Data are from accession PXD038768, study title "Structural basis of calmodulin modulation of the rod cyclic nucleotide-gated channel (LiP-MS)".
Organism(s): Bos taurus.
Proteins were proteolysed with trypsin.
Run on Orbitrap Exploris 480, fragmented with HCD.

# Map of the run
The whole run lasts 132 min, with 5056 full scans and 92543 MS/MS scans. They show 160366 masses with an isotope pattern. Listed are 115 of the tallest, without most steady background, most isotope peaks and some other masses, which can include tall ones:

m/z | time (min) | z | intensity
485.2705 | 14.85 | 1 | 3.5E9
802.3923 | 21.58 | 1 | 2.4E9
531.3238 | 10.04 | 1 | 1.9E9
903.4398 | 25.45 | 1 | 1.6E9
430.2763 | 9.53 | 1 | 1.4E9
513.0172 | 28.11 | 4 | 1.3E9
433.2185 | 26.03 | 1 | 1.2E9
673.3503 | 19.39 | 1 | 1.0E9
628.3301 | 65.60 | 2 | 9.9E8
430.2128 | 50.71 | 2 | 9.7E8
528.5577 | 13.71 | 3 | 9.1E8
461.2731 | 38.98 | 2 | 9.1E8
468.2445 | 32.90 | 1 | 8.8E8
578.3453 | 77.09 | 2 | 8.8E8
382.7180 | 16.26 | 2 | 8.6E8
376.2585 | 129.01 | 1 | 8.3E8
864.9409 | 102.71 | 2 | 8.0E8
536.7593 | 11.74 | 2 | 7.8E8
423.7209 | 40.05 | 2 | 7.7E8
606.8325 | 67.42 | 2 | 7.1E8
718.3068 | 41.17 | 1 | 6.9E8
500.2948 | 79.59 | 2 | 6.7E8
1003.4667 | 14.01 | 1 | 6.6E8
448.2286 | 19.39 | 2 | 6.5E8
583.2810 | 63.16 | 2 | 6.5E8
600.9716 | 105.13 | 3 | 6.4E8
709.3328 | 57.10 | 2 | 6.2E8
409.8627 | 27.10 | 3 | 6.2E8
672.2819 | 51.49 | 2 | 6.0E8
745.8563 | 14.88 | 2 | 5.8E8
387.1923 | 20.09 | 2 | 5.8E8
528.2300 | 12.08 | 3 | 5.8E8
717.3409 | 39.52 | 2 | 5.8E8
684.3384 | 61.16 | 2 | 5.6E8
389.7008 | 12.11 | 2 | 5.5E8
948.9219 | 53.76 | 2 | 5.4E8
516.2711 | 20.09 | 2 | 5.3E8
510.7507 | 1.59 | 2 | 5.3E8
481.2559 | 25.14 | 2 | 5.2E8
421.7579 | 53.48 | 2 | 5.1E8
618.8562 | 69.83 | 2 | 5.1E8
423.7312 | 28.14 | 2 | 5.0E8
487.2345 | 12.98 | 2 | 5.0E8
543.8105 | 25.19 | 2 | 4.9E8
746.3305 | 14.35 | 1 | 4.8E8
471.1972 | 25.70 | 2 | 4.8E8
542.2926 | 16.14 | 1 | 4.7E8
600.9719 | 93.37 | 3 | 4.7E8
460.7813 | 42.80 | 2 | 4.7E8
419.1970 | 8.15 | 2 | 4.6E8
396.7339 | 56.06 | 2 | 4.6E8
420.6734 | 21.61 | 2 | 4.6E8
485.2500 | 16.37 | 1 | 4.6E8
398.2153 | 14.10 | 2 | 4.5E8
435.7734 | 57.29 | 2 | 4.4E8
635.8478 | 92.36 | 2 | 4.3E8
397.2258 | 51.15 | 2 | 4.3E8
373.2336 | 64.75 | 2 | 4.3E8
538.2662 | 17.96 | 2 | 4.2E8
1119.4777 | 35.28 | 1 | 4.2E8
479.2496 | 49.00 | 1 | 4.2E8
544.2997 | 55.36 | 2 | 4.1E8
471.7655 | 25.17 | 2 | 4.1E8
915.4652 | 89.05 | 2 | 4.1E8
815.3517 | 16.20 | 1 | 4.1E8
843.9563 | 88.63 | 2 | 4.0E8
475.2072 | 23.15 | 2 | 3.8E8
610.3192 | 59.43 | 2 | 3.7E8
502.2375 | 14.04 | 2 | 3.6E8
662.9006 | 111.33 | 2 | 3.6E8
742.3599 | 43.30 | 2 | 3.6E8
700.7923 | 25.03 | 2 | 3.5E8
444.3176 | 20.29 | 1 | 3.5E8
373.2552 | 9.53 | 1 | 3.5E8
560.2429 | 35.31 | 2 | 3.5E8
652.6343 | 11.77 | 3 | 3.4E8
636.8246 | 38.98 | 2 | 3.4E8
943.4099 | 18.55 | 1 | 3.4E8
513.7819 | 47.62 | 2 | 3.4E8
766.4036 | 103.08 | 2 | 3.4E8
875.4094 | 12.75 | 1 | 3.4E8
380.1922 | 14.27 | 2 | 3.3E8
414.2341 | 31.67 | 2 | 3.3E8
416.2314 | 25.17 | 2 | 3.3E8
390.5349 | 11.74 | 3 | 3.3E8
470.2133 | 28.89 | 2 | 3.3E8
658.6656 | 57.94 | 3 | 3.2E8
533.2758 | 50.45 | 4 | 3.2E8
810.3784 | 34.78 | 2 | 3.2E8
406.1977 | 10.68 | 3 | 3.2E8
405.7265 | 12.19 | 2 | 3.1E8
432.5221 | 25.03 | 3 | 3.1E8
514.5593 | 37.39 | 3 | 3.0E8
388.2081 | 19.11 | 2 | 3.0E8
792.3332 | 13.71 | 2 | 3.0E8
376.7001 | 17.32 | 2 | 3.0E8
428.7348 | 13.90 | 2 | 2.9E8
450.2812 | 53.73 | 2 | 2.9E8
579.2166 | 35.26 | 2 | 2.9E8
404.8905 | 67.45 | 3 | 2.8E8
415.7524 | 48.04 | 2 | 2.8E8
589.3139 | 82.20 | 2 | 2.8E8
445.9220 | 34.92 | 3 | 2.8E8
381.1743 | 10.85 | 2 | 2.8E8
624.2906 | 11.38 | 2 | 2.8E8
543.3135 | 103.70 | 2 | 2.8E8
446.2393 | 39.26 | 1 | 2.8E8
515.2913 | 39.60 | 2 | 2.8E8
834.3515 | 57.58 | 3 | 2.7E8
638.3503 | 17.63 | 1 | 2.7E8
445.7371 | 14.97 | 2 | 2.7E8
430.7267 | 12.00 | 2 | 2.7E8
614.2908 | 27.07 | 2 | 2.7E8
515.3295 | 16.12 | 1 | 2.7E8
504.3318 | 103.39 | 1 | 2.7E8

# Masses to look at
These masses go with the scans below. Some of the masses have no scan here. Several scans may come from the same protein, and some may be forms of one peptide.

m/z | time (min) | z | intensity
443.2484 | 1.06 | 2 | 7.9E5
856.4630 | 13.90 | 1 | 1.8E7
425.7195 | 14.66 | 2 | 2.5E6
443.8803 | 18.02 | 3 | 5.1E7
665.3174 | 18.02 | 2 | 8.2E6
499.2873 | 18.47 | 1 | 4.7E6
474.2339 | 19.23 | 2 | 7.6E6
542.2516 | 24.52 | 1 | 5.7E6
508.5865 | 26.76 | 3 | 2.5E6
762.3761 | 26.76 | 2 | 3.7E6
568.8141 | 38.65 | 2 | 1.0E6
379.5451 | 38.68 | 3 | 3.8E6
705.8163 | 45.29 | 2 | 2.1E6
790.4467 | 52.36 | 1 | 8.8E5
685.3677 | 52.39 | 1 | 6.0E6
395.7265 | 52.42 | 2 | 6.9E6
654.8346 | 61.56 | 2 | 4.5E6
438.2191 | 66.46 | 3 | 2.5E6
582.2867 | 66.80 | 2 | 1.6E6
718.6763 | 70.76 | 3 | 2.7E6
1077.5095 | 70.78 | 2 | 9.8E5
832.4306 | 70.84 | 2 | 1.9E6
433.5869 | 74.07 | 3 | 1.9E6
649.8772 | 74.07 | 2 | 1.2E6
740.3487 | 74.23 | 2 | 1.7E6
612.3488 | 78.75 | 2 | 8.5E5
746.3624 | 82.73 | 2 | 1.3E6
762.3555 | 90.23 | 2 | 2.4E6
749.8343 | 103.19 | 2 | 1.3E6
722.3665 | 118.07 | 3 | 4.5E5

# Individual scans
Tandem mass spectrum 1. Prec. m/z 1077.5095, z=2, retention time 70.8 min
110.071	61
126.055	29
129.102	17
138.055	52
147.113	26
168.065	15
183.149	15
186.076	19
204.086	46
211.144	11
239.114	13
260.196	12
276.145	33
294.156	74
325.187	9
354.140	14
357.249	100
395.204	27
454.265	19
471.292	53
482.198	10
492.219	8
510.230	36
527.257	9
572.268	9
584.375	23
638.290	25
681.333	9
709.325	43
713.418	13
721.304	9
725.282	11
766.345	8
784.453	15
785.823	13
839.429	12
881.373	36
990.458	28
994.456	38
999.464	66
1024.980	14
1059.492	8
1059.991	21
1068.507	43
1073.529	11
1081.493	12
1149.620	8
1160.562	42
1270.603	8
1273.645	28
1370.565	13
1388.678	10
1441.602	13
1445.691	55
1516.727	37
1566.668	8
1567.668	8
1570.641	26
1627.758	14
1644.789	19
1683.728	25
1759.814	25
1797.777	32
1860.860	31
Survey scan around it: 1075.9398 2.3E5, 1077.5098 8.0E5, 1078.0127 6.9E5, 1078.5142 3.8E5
What it could be:
1) GVHTDQAGDISC[Carbamidomethyl]EAEINPLK - 99%
From: Integrin alpha-2 (ITGA2, P53710)
Annotation:
110.071 imm. H
129.102 a2
147.113 y1
183.149 int. PL-CO
211.144 int. PL
239.114 int. HT
260.196 y2
276.145 b3-H2O
294.156 b3
325.187 int. INP
354.140 int. HTD
357.249 y3
395.204 b4
454.265 y4-NH3
471.292 y4
482.198 int. HTDQ
492.219 b5-H2O
510.230 b5
572.268 y10-NH3++
584.375 y5
638.290 b6
681.333 a7
709.325 b7
713.418 y6
721.304 b14++
766.345 b8
784.453 y7
785.823 b15++
881.373 b9
990.458 y18-H2O++
994.456 b10
999.464 y18++
1068.507 prec-H2O++
1073.529 y9
1081.493 b11
1160.562 y10
1273.645 y11
1370.565 b13
1388.678 y12
1441.602 b14
1445.691 y13
1516.727 y14
1570.641 b15
1627.758 y15-NH3
1644.789 y15
1683.728 b16
1759.814 y16
1797.777 b17
1860.860 y17

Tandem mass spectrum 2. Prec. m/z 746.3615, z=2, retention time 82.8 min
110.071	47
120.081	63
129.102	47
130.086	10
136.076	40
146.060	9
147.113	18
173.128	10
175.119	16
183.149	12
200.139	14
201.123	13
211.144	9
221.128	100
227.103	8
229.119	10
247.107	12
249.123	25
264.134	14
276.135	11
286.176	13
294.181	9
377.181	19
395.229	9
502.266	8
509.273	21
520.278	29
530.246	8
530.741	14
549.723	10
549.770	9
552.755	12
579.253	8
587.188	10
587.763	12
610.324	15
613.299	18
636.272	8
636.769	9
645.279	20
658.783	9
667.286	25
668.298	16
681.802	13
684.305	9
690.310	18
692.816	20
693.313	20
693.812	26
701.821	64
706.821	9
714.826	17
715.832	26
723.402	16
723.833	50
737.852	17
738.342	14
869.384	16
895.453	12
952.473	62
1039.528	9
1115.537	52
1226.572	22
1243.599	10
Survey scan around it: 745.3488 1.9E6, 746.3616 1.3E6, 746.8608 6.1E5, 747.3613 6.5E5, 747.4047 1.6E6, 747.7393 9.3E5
What it could be:
1) TFQYGGDLTNTFK - 99%
From: Integrin alpha-2 (ITGA2, P53710)
Annotation:
120.081 imm. F
129.102 y1-H2O
130.086 y1-NH3
136.076 imm. Y
147.113 y1
201.123 int. DL-CO
221.128 a2
229.119 int. DL
249.123 b2
276.135 int. FQ
294.181 y2
377.181 b3
395.229 y3
509.273 y4
579.253 b5-H2O
610.324 y5
613.299 y11-H2O++
636.272 b6-H2O
723.402 y6
737.852 prec-NH3++
895.453 y8
952.473 y9
1115.537 y10
1226.572 y11-NH3
1243.599 y11

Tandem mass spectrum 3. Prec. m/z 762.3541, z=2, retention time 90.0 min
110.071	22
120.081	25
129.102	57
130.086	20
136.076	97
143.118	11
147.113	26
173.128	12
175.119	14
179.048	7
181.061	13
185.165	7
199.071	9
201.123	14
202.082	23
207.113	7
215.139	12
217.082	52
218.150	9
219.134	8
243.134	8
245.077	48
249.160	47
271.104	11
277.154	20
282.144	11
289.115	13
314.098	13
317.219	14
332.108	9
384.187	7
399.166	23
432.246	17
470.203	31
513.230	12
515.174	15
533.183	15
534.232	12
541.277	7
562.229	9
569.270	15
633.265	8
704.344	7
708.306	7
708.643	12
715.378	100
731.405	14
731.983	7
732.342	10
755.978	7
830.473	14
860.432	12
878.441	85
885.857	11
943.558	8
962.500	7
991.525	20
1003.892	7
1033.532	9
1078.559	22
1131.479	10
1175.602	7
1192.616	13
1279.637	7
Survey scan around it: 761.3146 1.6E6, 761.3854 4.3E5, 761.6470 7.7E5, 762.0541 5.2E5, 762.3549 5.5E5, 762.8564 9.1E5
What it could be:
1) DESNSIYPWDAVK - 99%
From: Integrin alpha-2 (ITGA2, P53710)
Annotation:
129.102 y1-H2O
130.086 y1-NH3
136.076 imm. Y
147.113 y1
173.128 int. SI-CO
201.123 int. SI
202.082 int. SN
217.082 a2
245.077 b2
249.160 int. IY-CO
271.104 int. SNS-H2O
277.154 int. IY
289.115 int. SNS
314.098 b3-H2O
317.219 y3
332.108 b3
399.166 int. PWD
432.246 y4
470.203 int. PWDA
515.174 b5-H2O
533.183 b5
562.229 int. YPWD
569.270 int. PWDAV
715.378 y6
860.432 y7-H2O
878.441 y7
991.525 y8
1078.559 y9
1279.637 y11

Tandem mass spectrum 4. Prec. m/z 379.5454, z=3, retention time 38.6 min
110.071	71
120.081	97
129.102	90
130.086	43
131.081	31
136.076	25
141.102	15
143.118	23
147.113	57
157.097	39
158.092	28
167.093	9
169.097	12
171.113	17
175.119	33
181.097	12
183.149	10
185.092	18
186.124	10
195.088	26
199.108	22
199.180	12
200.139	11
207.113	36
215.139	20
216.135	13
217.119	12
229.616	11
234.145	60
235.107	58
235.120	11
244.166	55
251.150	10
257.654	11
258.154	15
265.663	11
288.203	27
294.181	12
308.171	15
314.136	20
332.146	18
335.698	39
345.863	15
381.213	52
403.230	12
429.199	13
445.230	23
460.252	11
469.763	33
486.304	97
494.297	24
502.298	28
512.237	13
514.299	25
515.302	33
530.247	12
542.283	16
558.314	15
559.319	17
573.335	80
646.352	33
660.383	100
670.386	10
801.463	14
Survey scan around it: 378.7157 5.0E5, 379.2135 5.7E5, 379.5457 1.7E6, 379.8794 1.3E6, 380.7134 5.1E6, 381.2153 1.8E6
What it could be:
1) TPHGHLIFSK - 99%
From: Integrin alpha-2 (ITGA2, P53710)
Annotation:
110.071 imm. H
120.081 imm. F
129.102 y1-H2O
130.086 y1-NH3
147.113 y1
171.113 a2
181.097 b2-H2O
199.108 b2
216.135 y2-H2O
217.119 y2-NH3
234.145 y2
308.171 a3
332.146 int. HGH
345.863 y9+++
381.213 y3
429.199 int. PHGH
445.230 int. HGHL
469.763 y8++
494.297 y4
512.237 b5-H2O
530.247 b5
542.283 int. PHGHL
801.463 y7

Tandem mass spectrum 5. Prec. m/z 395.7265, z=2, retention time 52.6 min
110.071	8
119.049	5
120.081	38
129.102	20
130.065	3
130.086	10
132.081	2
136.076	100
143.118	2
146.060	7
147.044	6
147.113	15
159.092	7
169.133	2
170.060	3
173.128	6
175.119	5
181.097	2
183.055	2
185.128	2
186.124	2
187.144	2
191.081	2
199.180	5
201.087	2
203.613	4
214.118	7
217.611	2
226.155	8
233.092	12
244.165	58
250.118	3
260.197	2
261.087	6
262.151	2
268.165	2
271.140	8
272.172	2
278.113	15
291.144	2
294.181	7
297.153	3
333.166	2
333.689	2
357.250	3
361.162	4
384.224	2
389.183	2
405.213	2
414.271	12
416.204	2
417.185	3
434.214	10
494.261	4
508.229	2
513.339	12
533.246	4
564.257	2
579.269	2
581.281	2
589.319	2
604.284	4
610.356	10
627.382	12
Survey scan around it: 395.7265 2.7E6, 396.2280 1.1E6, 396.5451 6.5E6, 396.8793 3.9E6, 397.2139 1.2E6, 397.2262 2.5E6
What it could be:
1) YNVGLPK - 99%
From: Integrin alpha-2 (ITGA2, P53710)
Annotation:
129.102 y1-H2O
130.086 y1-NH3
136.076 imm. Y
147.113 y1
186.124 int. NV-CO
214.118 int. NV
226.155 y2-H2O
244.165 y2
250.118 a2
261.087 b2-NH3
268.165 int. GLP
271.140 int. NVG
278.113 b2
357.250 y3
384.224 int. NVGL
414.271 y4
513.339 y5
610.356 y6-NH3
627.382 y6

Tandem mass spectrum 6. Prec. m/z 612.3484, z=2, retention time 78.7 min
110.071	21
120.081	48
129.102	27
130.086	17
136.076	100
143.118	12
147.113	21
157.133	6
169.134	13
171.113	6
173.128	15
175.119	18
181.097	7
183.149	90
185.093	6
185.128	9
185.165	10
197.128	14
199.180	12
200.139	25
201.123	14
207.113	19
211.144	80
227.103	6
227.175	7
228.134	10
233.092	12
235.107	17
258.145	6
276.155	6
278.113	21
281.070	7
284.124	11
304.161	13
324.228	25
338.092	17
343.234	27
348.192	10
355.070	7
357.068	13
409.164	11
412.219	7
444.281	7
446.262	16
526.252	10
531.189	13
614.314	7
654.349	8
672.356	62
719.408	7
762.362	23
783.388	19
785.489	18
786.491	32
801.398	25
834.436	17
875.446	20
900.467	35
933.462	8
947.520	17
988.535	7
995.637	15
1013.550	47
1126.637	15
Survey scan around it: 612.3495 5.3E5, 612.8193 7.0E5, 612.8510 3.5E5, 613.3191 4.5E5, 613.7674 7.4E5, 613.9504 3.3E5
What it could be: unidentified

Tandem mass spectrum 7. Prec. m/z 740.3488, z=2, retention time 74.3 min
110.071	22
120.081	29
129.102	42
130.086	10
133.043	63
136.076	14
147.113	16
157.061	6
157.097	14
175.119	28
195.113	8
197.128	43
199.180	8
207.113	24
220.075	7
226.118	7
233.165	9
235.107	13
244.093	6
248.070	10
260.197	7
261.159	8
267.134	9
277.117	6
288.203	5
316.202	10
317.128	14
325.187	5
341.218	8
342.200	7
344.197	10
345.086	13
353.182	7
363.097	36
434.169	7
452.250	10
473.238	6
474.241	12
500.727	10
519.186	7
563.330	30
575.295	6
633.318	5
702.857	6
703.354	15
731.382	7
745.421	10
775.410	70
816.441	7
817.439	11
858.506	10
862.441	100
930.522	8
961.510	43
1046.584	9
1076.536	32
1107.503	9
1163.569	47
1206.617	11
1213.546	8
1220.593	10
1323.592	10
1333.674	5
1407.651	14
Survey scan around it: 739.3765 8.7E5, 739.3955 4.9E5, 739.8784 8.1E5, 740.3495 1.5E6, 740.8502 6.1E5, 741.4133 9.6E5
What it could be:
1) GVC[Carbamidomethyl]SDVSPDFQLR - 99%
From: Integrin alpha-2 (ITGA2, P53710)
Annotation:
120.081 imm. F
129.102 a2
133.043 imm. C(cam)
157.097 b2
175.119 y1
220.075 int. C[Carbamidomethyl]S-CO
248.070 int. C[Carbamidomethyl]S
288.203 y2
317.128 b3
345.086 int. C[Carbamidomethyl]SD-H2O
363.097 int. C[Carbamidomethyl]SD
519.186 b5
563.330 y4
775.410 y6
862.441 y7
961.510 y8
1076.536 y9
1163.569 y10
1323.592 y11

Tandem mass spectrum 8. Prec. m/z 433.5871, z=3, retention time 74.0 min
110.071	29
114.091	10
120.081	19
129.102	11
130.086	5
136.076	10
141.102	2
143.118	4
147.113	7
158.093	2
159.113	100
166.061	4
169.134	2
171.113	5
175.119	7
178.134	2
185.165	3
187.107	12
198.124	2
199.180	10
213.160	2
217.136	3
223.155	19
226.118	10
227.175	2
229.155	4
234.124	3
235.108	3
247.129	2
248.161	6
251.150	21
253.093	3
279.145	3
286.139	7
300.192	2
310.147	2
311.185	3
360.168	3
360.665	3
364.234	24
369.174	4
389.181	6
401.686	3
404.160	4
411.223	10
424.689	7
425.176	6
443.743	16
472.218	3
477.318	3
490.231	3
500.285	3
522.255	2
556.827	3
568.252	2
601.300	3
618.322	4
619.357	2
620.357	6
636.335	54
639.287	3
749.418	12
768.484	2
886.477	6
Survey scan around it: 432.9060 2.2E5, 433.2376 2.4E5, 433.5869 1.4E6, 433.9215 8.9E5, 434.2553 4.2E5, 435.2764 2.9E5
What it could be:
1) SVIIHIPQYTK - 99%
From: Integrin alpha-2 (ITGA2, P53710)
Annotation:
110.071 imm. H
129.102 y1-H2O
130.086 y1-NH3
136.076 imm. Y
147.113 y1
159.113 a2
185.165 int. VI-CO
187.107 b2
198.124 int. PQ-CO
199.180 int. II-CO
213.160 int. VI
223.155 int. IH-CO
226.118 int. PQ
227.175 int. II
248.161 y2
251.150 int. IH
300.192 b3
364.234 int. IIH
389.181 int. PQY
411.223 y3
443.743 y7++
477.318 int. IIHI
490.231 int. PQYT
500.285 y8++
522.255 y4-NH3
556.827 y9++
618.322 y5-H2O
636.335 y5
749.418 y6
886.477 y7

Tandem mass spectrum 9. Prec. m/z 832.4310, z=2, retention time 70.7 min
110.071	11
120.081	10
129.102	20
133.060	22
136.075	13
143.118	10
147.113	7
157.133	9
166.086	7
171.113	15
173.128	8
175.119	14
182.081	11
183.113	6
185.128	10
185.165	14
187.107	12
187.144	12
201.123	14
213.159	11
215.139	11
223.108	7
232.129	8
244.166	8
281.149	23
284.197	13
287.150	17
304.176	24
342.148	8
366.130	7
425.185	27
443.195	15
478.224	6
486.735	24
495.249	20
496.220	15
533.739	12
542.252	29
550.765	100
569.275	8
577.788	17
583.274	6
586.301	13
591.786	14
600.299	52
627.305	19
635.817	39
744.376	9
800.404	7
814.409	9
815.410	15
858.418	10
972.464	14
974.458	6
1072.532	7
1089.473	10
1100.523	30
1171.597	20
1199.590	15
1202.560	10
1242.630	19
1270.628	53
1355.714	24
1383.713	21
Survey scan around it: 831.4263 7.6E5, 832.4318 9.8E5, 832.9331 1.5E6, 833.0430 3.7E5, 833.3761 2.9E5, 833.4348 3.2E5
What it could be:
1) FRPTNQNNQVAIVY - 99%
From: Integrin alpha-2 (ITGA2, P53710)
Annotation:
120.081 imm. F
136.075 imm. Y
143.118 int. VA-CO
157.133 int. AI-CO
171.113 int. VA
182.081 y1
185.128 int. AI
185.165 int. IV-CO
213.159 int. IV
281.149 y2
284.197 int. VAI
287.150 b2-NH3
304.176 b2
478.224 b8-NH3++
486.735 b8++
542.252 b9-NH3++
550.765 b9++
591.786 b10-NH3++
600.299 b10++
627.305 b11-NH3++
635.817 b11++
744.376 b6
858.418 b7
972.464 b8
1072.532 a9
1100.523 b9
1171.597 a10
1199.590 b10
1242.630 a11
1270.628 b11
1355.714 a12
1383.713 b12

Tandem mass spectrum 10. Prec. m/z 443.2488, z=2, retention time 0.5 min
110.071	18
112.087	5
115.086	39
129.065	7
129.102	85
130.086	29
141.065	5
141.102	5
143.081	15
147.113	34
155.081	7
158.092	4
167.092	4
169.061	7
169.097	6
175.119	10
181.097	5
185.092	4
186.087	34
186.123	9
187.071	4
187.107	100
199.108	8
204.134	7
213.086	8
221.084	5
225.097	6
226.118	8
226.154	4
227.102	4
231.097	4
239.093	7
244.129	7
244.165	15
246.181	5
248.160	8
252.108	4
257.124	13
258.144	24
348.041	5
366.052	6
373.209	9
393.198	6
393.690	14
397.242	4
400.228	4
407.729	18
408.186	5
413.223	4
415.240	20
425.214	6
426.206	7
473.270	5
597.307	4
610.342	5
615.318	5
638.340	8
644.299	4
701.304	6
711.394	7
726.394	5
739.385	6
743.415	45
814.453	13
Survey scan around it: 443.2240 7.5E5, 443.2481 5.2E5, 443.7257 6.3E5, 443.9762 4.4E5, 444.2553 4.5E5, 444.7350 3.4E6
What it could be:
1) AAGGRPGATK - 99%
From: Integrin alpha-2 (ITGA2, P53710)
Annotation:
112.087 imm. R-NH3
115.086 a2
129.102 y1-H2O
130.086 y1-NH3
143.081 b2
147.113 y1
186.087 int. AGG
226.118 int. PGA
248.160 y2
257.124 b4
407.729 y9++
413.223 b5
473.270 y5
610.342 a8
638.340 b8
726.394 y8-NH3
739.385 b9
743.415 y8
814.453 y9

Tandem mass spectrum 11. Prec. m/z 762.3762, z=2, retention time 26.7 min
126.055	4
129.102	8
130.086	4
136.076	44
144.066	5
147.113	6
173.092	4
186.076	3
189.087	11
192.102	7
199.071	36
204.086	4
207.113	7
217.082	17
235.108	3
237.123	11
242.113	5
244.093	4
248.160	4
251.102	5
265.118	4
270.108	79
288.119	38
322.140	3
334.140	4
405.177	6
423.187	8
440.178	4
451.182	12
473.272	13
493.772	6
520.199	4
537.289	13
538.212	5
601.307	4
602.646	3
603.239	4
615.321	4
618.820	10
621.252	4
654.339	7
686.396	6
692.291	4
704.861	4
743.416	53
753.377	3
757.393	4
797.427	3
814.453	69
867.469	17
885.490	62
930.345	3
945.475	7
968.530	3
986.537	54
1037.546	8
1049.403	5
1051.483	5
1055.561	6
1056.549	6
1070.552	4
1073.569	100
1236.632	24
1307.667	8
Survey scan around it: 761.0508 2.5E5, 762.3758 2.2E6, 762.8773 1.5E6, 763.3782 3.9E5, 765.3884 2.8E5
Compared with scan 10, the neutral mass is about 638.25 Da heavier. Shared peaks include that scan's y1, y2, y5, y8 and y9. Moved by the same mass: scan 10's b5 to 1051.483 (b11 here).
What it could be:
1) DTAYSTAAGGRPGATK - 99%
From: Integrin alpha-2 (ITGA2, P53710)
Annotation:
129.102 y1-H2O
130.086 y1-NH3
136.076 imm. Y
147.113 y1
173.092 int. TA
189.087 a2
199.071 b2-H2O
207.113 int. AY-CO
217.082 b2
235.108 int. AY
248.160 y2
251.102 int. YS
270.108 b3-H2O
288.119 b3
322.140 int. AYS
423.187 a4
451.182 b4
473.272 y5
493.772 y11++
520.199 b5-H2O
537.289 y12++
538.212 b5
618.820 y13++
621.252 b6-H2O
654.339 y14++
686.396 y7
692.291 b7-H2O
704.861 y15++
743.416 y8
753.377 prec-H2O++
797.427 y9-NH3
814.453 y9
885.490 y10
968.530 y11-H2O
986.537 y11
1051.483 b11
1055.561 y12-H2O
1056.549 y12-NH3
1073.569 y12
1236.632 y13
1307.667 y14

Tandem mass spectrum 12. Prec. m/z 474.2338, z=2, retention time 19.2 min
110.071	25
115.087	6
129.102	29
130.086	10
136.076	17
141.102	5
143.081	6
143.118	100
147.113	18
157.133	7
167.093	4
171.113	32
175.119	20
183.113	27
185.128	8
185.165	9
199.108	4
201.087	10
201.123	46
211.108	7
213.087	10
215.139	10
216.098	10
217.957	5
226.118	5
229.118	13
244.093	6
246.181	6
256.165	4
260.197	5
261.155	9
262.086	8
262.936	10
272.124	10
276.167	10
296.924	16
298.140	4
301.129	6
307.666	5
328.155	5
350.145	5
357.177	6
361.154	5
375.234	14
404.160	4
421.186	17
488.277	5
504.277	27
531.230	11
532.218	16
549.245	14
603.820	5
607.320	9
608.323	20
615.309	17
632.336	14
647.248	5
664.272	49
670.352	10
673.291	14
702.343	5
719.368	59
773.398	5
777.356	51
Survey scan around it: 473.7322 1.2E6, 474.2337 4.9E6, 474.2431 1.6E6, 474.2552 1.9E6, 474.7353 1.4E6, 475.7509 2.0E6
What it could be:
1) AVIDQC[Carbamidomethyl]NK - 98%
From: Integrin alpha-2 (ITGA2, P53710)
Annotation:
129.102 y1-H2O
130.086 y1-NH3
143.118 a2
147.113 y1
171.113 b2
261.155 y2
357.177 int. IDQ
404.160 y3-NH3
421.186 y3
532.218 y4-NH3
549.245 y4
647.248 y5-NH3
664.272 y5
777.356 y6

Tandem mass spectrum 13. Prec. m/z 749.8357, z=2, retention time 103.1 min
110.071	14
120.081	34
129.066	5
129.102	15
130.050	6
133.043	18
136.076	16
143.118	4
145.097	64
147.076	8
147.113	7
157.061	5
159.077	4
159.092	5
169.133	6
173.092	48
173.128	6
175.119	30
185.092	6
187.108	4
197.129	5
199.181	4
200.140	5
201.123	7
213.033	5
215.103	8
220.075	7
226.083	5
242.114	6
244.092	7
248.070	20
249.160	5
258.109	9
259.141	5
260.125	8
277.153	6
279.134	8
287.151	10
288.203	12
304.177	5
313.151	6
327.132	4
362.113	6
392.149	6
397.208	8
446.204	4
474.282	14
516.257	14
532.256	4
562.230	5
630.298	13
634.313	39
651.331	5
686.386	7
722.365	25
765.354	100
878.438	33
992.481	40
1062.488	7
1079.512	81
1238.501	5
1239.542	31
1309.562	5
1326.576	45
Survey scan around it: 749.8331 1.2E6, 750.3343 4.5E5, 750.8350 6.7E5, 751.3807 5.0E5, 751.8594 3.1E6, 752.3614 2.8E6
What it could be:
1) TASC[Carbamidomethyl]SNIMC[Carbamidomethyl]WLR - 99%
From: Integrin alpha-2 (ITGA2, P53710)
Annotation:
133.043 imm. C(cam)
145.097 a2
159.077 int. AS
159.092 imm. W
173.092 b2
175.119 y1
220.075 int. SC[Carbamidomethyl]-CO
242.114 b3-H2O
248.070 int. SC[Carbamidomethyl]
260.125 b3
288.203 y2
362.113 int. C[Carbamidomethyl]SN
446.204 int. SNIM
474.282 y3
634.313 y4
765.354 y5
878.438 y6
992.481 y7
1062.488 y8-NH3
1079.512 y8
1239.542 y9
1326.576 y10

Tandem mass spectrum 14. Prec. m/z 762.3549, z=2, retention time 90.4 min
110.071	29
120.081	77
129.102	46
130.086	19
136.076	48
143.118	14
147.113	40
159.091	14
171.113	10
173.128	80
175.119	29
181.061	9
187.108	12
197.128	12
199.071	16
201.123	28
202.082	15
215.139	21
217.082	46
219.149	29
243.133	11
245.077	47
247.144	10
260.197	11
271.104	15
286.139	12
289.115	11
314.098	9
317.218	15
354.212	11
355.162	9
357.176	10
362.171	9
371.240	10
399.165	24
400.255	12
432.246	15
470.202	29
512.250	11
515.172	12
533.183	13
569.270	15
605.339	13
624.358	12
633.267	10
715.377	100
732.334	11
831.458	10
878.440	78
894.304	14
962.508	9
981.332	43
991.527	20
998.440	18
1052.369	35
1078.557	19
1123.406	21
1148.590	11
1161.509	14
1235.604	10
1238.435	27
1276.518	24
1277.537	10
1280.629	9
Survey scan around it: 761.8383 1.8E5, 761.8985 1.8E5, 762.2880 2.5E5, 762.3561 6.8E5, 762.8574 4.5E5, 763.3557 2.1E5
Same precursor as scan 3 and at about the same time. Recurring here: that scan's b5, y1, y3, y4, y6, y7, y8 and y9.
What it could be:
1) DESNSIYPWDAVK - 99%
From: Integrin alpha-2 (ITGA2, P53710)
Annotation:
129.102 y1-H2O
130.086 y1-NH3
136.076 imm. Y
147.113 y1
159.091 imm. W
217.082 a2
245.077 b2
271.104 int. SNS-H2O
286.139 int. DAV
289.115 int. SNS
314.098 b3-H2O
317.218 y3
399.165 int. PWD
432.246 y4
470.202 int. PWDA
515.172 b5-H2O
533.183 b5
569.270 int. PWDAV
715.377 y6
878.440 y7
991.527 y8
1078.557 y9

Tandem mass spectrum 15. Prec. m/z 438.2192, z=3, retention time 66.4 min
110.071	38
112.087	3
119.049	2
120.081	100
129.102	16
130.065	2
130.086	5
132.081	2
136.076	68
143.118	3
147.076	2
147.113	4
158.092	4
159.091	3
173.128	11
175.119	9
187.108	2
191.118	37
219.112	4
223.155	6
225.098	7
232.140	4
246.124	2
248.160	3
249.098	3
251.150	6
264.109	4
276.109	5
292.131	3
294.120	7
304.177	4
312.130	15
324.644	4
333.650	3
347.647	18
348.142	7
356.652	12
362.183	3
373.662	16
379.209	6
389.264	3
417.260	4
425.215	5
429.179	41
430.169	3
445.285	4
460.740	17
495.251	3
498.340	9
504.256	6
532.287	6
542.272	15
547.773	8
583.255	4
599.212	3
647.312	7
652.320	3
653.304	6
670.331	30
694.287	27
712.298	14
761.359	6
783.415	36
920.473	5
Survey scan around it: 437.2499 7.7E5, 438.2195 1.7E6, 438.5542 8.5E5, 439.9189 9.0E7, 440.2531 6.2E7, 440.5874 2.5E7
What it could be:
1) AFSSHLQYFGR - 99%
From: Integrin alpha-2 (ITGA2, P53710)
Annotation:
110.071 imm. H
112.087 imm. R-NH3
120.081 imm. F
136.076 imm. Y
158.092 y1-NH3
175.119 y1
191.118 a2
219.112 b2
223.155 int. HL-CO
225.098 int. SH
232.140 y2
251.150 int. HL
292.131 int. QY
294.120 int. SSH-H2O
312.130 int. SSH
362.183 y3-NH3
379.209 y3
425.215 int. SSHL
460.740 y7++
495.251 y8-H2O++
504.256 y8++
542.272 y4
547.773 y9++
653.304 y5-NH3
670.331 y5
783.415 y6
920.473 y7

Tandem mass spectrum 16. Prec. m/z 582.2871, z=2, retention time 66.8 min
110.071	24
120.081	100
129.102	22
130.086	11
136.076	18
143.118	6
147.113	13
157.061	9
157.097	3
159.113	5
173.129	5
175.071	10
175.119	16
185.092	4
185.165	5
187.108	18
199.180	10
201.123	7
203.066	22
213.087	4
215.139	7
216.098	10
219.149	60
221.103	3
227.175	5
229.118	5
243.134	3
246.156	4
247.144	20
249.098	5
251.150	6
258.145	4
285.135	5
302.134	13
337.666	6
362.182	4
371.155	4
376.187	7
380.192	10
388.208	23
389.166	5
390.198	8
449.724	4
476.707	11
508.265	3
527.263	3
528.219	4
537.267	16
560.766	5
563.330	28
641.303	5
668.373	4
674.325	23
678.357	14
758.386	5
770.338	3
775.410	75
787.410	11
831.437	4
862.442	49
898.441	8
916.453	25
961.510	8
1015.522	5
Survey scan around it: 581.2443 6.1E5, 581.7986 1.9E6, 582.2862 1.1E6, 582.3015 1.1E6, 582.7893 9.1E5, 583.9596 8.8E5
Against scan 7, this peptide measures about 316.12 Da lighter. Shared peaks include that scan's y1, y4, y6, y7 and y8. Shifted by that mass: scan 7's b5 to 203.066 (b2 here).
What it could be:
1) SDVSPDFQLR - 99%
From: Integrin alpha-2 (ITGA2, P53710)
Annotation:
120.081 imm. F
157.097 int. SP-CO
159.113 int. VS-CO
175.071 a2
175.119 y1
185.092 int. SP
187.108 int. VS
203.066 b2
213.087 int. PD
302.134 b3
371.155 b4-H2O
388.208 y6++
389.166 b4
563.330 y4
678.357 y5
758.386 y6-NH3
775.410 y6
862.442 y7
961.510 y8

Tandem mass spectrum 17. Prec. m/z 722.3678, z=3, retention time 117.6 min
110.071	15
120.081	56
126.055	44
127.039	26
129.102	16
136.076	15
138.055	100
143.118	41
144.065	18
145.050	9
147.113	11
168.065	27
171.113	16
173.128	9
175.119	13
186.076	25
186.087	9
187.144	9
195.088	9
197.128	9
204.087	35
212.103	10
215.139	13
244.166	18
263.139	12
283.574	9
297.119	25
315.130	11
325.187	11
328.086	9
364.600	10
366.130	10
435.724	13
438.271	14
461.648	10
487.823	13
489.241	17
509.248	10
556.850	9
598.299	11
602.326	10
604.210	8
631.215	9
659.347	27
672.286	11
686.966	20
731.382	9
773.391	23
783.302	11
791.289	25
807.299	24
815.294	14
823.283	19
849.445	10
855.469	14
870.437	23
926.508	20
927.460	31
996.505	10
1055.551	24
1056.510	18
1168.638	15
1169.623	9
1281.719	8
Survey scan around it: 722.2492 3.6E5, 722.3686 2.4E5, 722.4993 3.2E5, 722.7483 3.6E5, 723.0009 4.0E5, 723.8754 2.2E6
What it could be:
1) GILNWHQFLEGPNGLENAR - 99%
From: Integrin alpha-2 (ITGA2, P53710)
Annotation:
110.071 imm. H
120.081 imm. F
143.118 a2
171.113 b2
175.119 y1
297.119 int. ENA-H2O
315.130 int. ENA
435.724 y8++
489.241 y4
602.326 y5
659.347 y6
773.391 y7
849.445 b7
870.437 y8
927.460 y9
996.505 b8
1056.510 y10

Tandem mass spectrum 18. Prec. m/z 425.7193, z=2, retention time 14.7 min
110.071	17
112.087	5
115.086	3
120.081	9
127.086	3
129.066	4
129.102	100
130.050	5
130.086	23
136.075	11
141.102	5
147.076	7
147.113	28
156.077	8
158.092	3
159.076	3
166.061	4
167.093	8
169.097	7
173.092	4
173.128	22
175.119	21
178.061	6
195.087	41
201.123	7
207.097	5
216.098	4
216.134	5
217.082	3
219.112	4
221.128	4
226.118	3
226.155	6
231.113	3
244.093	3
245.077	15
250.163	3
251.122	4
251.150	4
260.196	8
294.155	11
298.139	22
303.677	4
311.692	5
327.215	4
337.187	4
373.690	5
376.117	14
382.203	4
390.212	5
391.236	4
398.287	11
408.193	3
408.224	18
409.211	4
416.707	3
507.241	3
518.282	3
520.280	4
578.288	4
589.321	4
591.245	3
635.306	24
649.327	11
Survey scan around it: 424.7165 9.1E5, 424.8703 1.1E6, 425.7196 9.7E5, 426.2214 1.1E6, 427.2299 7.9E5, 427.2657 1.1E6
What it could be:
1) SKDEMIK - 95%
From: Integrin alpha-2 (ITGA2, P53710)
Annotation:
129.102 y1-H2O
130.086 y1-NH3
147.113 y1
216.134 b2
260.196 y2
373.690 y6-NH3++
382.203 y6++
391.236 y3
520.280 y4
591.245 b5
635.306 y5

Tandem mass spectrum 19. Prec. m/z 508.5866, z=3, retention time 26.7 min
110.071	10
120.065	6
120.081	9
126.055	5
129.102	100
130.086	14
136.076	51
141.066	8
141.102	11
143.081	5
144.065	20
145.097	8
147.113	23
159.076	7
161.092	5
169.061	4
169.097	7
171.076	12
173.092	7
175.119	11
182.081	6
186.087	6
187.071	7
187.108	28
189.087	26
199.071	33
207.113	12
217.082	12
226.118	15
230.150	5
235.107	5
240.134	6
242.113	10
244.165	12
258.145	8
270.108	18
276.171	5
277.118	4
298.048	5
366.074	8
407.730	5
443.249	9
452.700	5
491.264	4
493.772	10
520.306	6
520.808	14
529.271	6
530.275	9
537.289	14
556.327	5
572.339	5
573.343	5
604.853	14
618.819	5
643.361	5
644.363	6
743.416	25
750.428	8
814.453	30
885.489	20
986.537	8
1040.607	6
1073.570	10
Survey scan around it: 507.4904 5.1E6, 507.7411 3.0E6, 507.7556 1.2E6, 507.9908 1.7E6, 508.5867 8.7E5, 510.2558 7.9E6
The same neutral mass as scan 11, in a different charge state and at about the same time. Shared peaks include that scan's y8, y9, y10, y11, y11++, y12, y12++ and y13++.
What it could be:
1) DTAYSTAAGGRPGATK - 99%
From: Integrin alpha-2 (ITGA2, P53710)
Annotation:
129.102 y1-H2O
130.086 y1-NH3
136.076 imm. Y
143.081 int. AA
145.097 int. TA-CO
147.113 y1
173.092 int. TA
186.087 int. AGG
189.087 a2
199.071 b2-H2O
207.113 int. AY-CO
217.082 b2
226.118 int. PGA
230.150 y2-H2O
235.107 int. AY
270.108 b3-H2O
407.730 y9++
443.249 y10++
493.772 y11++
537.289 y12++
618.819 y13++
743.416 y8
814.453 y9
885.489 y10
986.537 y11
1073.570 y12

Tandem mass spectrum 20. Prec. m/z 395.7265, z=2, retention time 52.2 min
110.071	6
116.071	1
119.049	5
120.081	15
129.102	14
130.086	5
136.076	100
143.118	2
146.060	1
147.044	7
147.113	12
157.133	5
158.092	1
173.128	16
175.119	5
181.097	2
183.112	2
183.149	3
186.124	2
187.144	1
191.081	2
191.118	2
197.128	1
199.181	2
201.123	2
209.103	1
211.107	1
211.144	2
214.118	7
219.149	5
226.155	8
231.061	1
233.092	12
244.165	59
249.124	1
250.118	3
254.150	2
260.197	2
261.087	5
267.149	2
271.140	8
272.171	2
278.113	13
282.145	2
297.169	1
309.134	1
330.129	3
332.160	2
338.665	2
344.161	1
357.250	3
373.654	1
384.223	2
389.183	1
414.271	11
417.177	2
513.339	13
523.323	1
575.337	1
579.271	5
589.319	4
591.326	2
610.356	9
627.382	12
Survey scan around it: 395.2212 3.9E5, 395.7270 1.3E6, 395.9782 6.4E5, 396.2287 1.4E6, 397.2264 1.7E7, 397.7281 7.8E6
Same precursor as scan 5 and at about the same time. Shared peaks include scan 5's b2, y1, y2, y3, y4, y5 and y6.
What it could be:
1) YNVGLPK - 99%
From: Integrin alpha-2 (ITGA2, P53710)
Annotation:
129.102 y1-H2O
130.086 y1-NH3
136.076 imm. Y
147.113 y1
183.149 int. LP-CO
186.124 int. NV-CO
211.144 int. LP
214.118 int. NV
226.155 y2-H2O
244.165 y2
250.118 a2
261.087 b2-NH3
271.140 int. NVG
278.113 b2
357.250 y3
384.223 int. NVGL
414.271 y4
417.177 b4-NH3
513.339 y5
610.356 y6-NH3
627.382 y6

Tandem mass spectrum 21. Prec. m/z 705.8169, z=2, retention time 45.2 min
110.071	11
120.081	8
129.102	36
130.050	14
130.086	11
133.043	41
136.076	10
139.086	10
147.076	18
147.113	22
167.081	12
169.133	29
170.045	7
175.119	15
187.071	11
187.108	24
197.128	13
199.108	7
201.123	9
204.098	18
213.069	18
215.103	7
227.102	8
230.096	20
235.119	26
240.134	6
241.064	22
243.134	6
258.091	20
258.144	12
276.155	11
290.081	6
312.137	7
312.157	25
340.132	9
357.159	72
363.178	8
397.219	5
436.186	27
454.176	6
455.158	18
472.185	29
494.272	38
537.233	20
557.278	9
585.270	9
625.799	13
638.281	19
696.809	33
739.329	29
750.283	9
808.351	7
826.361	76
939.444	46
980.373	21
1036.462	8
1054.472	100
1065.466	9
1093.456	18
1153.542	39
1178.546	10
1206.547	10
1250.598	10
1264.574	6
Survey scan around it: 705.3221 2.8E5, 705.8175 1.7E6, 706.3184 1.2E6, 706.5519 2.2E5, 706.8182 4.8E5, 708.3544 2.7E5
What it could be:
1) C[Carbamidomethyl]PVDLSTTTC[Carbamidomethyl]EK - 99%
From: Integrin alpha-2 (ITGA2, P53710)
Annotation:
129.102 y1-H2O
130.086 y1-NH3
133.043 a1
147.113 y1
169.133 int. PV-CO
187.108 int. VD-CO
197.128 int. PV
201.123 int. LS
215.103 int. VD
230.096 a2
258.091 b2
258.144 y2-H2O
276.155 y2
290.081 int. C[Carbamidomethyl]E
312.157 int. PVD
357.159 b3
436.186 y3
454.176 b4-H2O
472.185 b4
537.233 y4
557.278 a5
585.270 b5
625.799 y11++
638.281 y5
696.809 prec-H2O++
739.329 y6
808.351 y7-H2O
826.361 y7
939.444 y8
1036.462 y9-H2O
1054.472 y9
1153.542 y10
1250.598 y11

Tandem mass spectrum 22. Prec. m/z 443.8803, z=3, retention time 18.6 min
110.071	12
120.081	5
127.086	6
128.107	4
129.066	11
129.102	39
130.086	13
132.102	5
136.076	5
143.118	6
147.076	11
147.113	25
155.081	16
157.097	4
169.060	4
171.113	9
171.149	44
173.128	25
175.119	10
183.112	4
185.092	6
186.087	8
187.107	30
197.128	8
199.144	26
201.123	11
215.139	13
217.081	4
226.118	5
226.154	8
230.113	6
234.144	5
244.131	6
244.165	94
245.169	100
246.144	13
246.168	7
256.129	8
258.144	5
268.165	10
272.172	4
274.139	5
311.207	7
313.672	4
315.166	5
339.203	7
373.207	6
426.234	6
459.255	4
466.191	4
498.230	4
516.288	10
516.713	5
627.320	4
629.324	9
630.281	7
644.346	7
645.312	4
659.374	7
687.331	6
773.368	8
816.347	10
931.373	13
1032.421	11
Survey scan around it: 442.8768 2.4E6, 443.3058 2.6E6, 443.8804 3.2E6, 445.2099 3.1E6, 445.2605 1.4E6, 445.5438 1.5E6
What it could be:
1) VVVTDGESHDGSK - 99%
From: Integrin alpha-2 (ITGA2, P53710)
Annotation:
110.071 imm. H
129.102 y1-H2O
130.086 y1-NH3
147.113 y1
171.149 a2
199.144 b2
234.144 y2
274.139 y3-NH3
466.191 y9++
516.713 y10++
630.281 y6
816.347 y8
931.373 y9
1032.421 y10

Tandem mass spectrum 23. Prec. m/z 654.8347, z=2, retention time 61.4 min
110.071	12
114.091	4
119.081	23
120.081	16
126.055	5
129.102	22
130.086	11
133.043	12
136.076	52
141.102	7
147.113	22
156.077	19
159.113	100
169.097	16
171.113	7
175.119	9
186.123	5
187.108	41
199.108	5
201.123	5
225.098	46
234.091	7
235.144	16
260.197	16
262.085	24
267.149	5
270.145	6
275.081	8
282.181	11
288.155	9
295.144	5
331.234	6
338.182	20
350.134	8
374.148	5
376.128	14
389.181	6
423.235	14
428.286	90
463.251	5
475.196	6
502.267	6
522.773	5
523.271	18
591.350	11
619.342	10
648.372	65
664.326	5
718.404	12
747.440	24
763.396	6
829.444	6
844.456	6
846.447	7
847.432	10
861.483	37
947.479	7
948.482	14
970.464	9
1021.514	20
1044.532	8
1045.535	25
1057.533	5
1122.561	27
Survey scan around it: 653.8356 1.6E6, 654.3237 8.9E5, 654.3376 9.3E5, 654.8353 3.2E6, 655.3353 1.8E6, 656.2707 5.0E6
What it could be:
1) SVTC[Carbamidomethyl]NVGYPALK - 99%
From: Integrin alpha-2 (ITGA2, P53710)
Annotation:
129.102 y1-H2O
130.086 y1-NH3
133.043 imm. C(cam)
136.076 imm. Y
147.113 y1
159.113 a2
169.097 b2-H2O
187.108 b2
201.123 int. VT
234.091 int. TC[Carbamidomethyl]-CO
260.197 y2
262.085 int. TC[Carbamidomethyl]
270.145 b3-H2O
275.081 int. C[Carbamidomethyl]N
282.181 int. PAL
288.155 b3
331.234 y3
374.148 int. C[Carbamidomethyl]NV
376.128 int. TC[Carbamidomethyl]N
389.181 int. GYPA
428.286 y4
475.196 int. VTC[Carbamidomethyl]N
591.350 y5
648.372 y6
747.440 y7
844.456 y8-NH3
861.483 y8
1021.514 y9
1122.561 y10

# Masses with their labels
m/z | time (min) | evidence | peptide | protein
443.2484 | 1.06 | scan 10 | AAGGRPGATK | ITGA2
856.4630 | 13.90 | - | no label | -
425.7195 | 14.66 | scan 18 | SKDEMIK | ITGA2
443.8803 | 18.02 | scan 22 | VVVTDGESHDGSK | ITGA2
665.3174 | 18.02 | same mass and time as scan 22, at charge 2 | VVVTDGESHDGSK | ITGA2
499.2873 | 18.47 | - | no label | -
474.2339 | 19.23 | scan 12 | AVIDQC[Carbamidomethyl]NK | ITGA2
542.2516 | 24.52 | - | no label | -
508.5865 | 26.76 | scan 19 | DTAYSTAAGGRPGATK | ITGA2
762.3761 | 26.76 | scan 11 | DTAYSTAAGGRPGATK | ITGA2
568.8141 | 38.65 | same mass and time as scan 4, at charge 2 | TPHGHLIFSK | ITGA2
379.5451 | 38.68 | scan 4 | TPHGHLIFSK | ITGA2
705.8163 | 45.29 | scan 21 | C[Carbamidomethyl]PVDLSTTTC[Carbamidomethyl]EK | ITGA2
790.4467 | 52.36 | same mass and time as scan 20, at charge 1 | YNVGLPK | ITGA2
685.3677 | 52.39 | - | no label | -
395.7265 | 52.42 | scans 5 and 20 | YNVGLPK | ITGA2
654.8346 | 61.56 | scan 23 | SVTC[Carbamidomethyl]NVGYPALK | ITGA2
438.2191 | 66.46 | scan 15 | AFSSHLQYFGR | ITGA2
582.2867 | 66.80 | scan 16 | SDVSPDFQLR | ITGA2
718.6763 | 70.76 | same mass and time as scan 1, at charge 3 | GVHTDQAGDISC[Carbamidomethyl]EAEINPLK | ITGA2
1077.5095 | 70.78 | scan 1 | GVHTDQAGDISC[Carbamidomethyl]EAEINPLK | ITGA2
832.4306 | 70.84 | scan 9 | FRPTNQNNQVAIVY | ITGA2
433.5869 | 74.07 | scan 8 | SVIIHIPQYTK | ITGA2
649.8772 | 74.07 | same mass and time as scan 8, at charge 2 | SVIIHIPQYTK | ITGA2
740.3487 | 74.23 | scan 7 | GVC[Carbamidomethyl]SDVSPDFQLR | ITGA2
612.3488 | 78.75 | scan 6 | no label | -
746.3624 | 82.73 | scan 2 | TFQYGGDLTNTFK | ITGA2
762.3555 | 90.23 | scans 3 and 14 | DESNSIYPWDAVK | ITGA2
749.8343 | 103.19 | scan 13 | TASC[Carbamidomethyl]SNIMC[Carbamidomethyl]WLR | ITGA2
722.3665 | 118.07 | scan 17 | GILNWHQFLEGPNGLENAR | ITGA2

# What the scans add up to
- Scans 1, 2, 3, 4, 5, 7, 8, 9, 10, 11, 12, 13, 14, 15, 16, 17, 18, 19, 20, 21, 22 and 23: 19 peptides of Integrin alpha-2 (ITGA2, P53710). These scans cover residues 19-25, 72-83, 136-148, 169-181, 220-226, 231-243, 250-265, 268-280, 283-290, 401-410, 524-542, 599-609, 674-687, 862-873, 977-987, 997-1016 and 1041-1052 of its 1170 residues.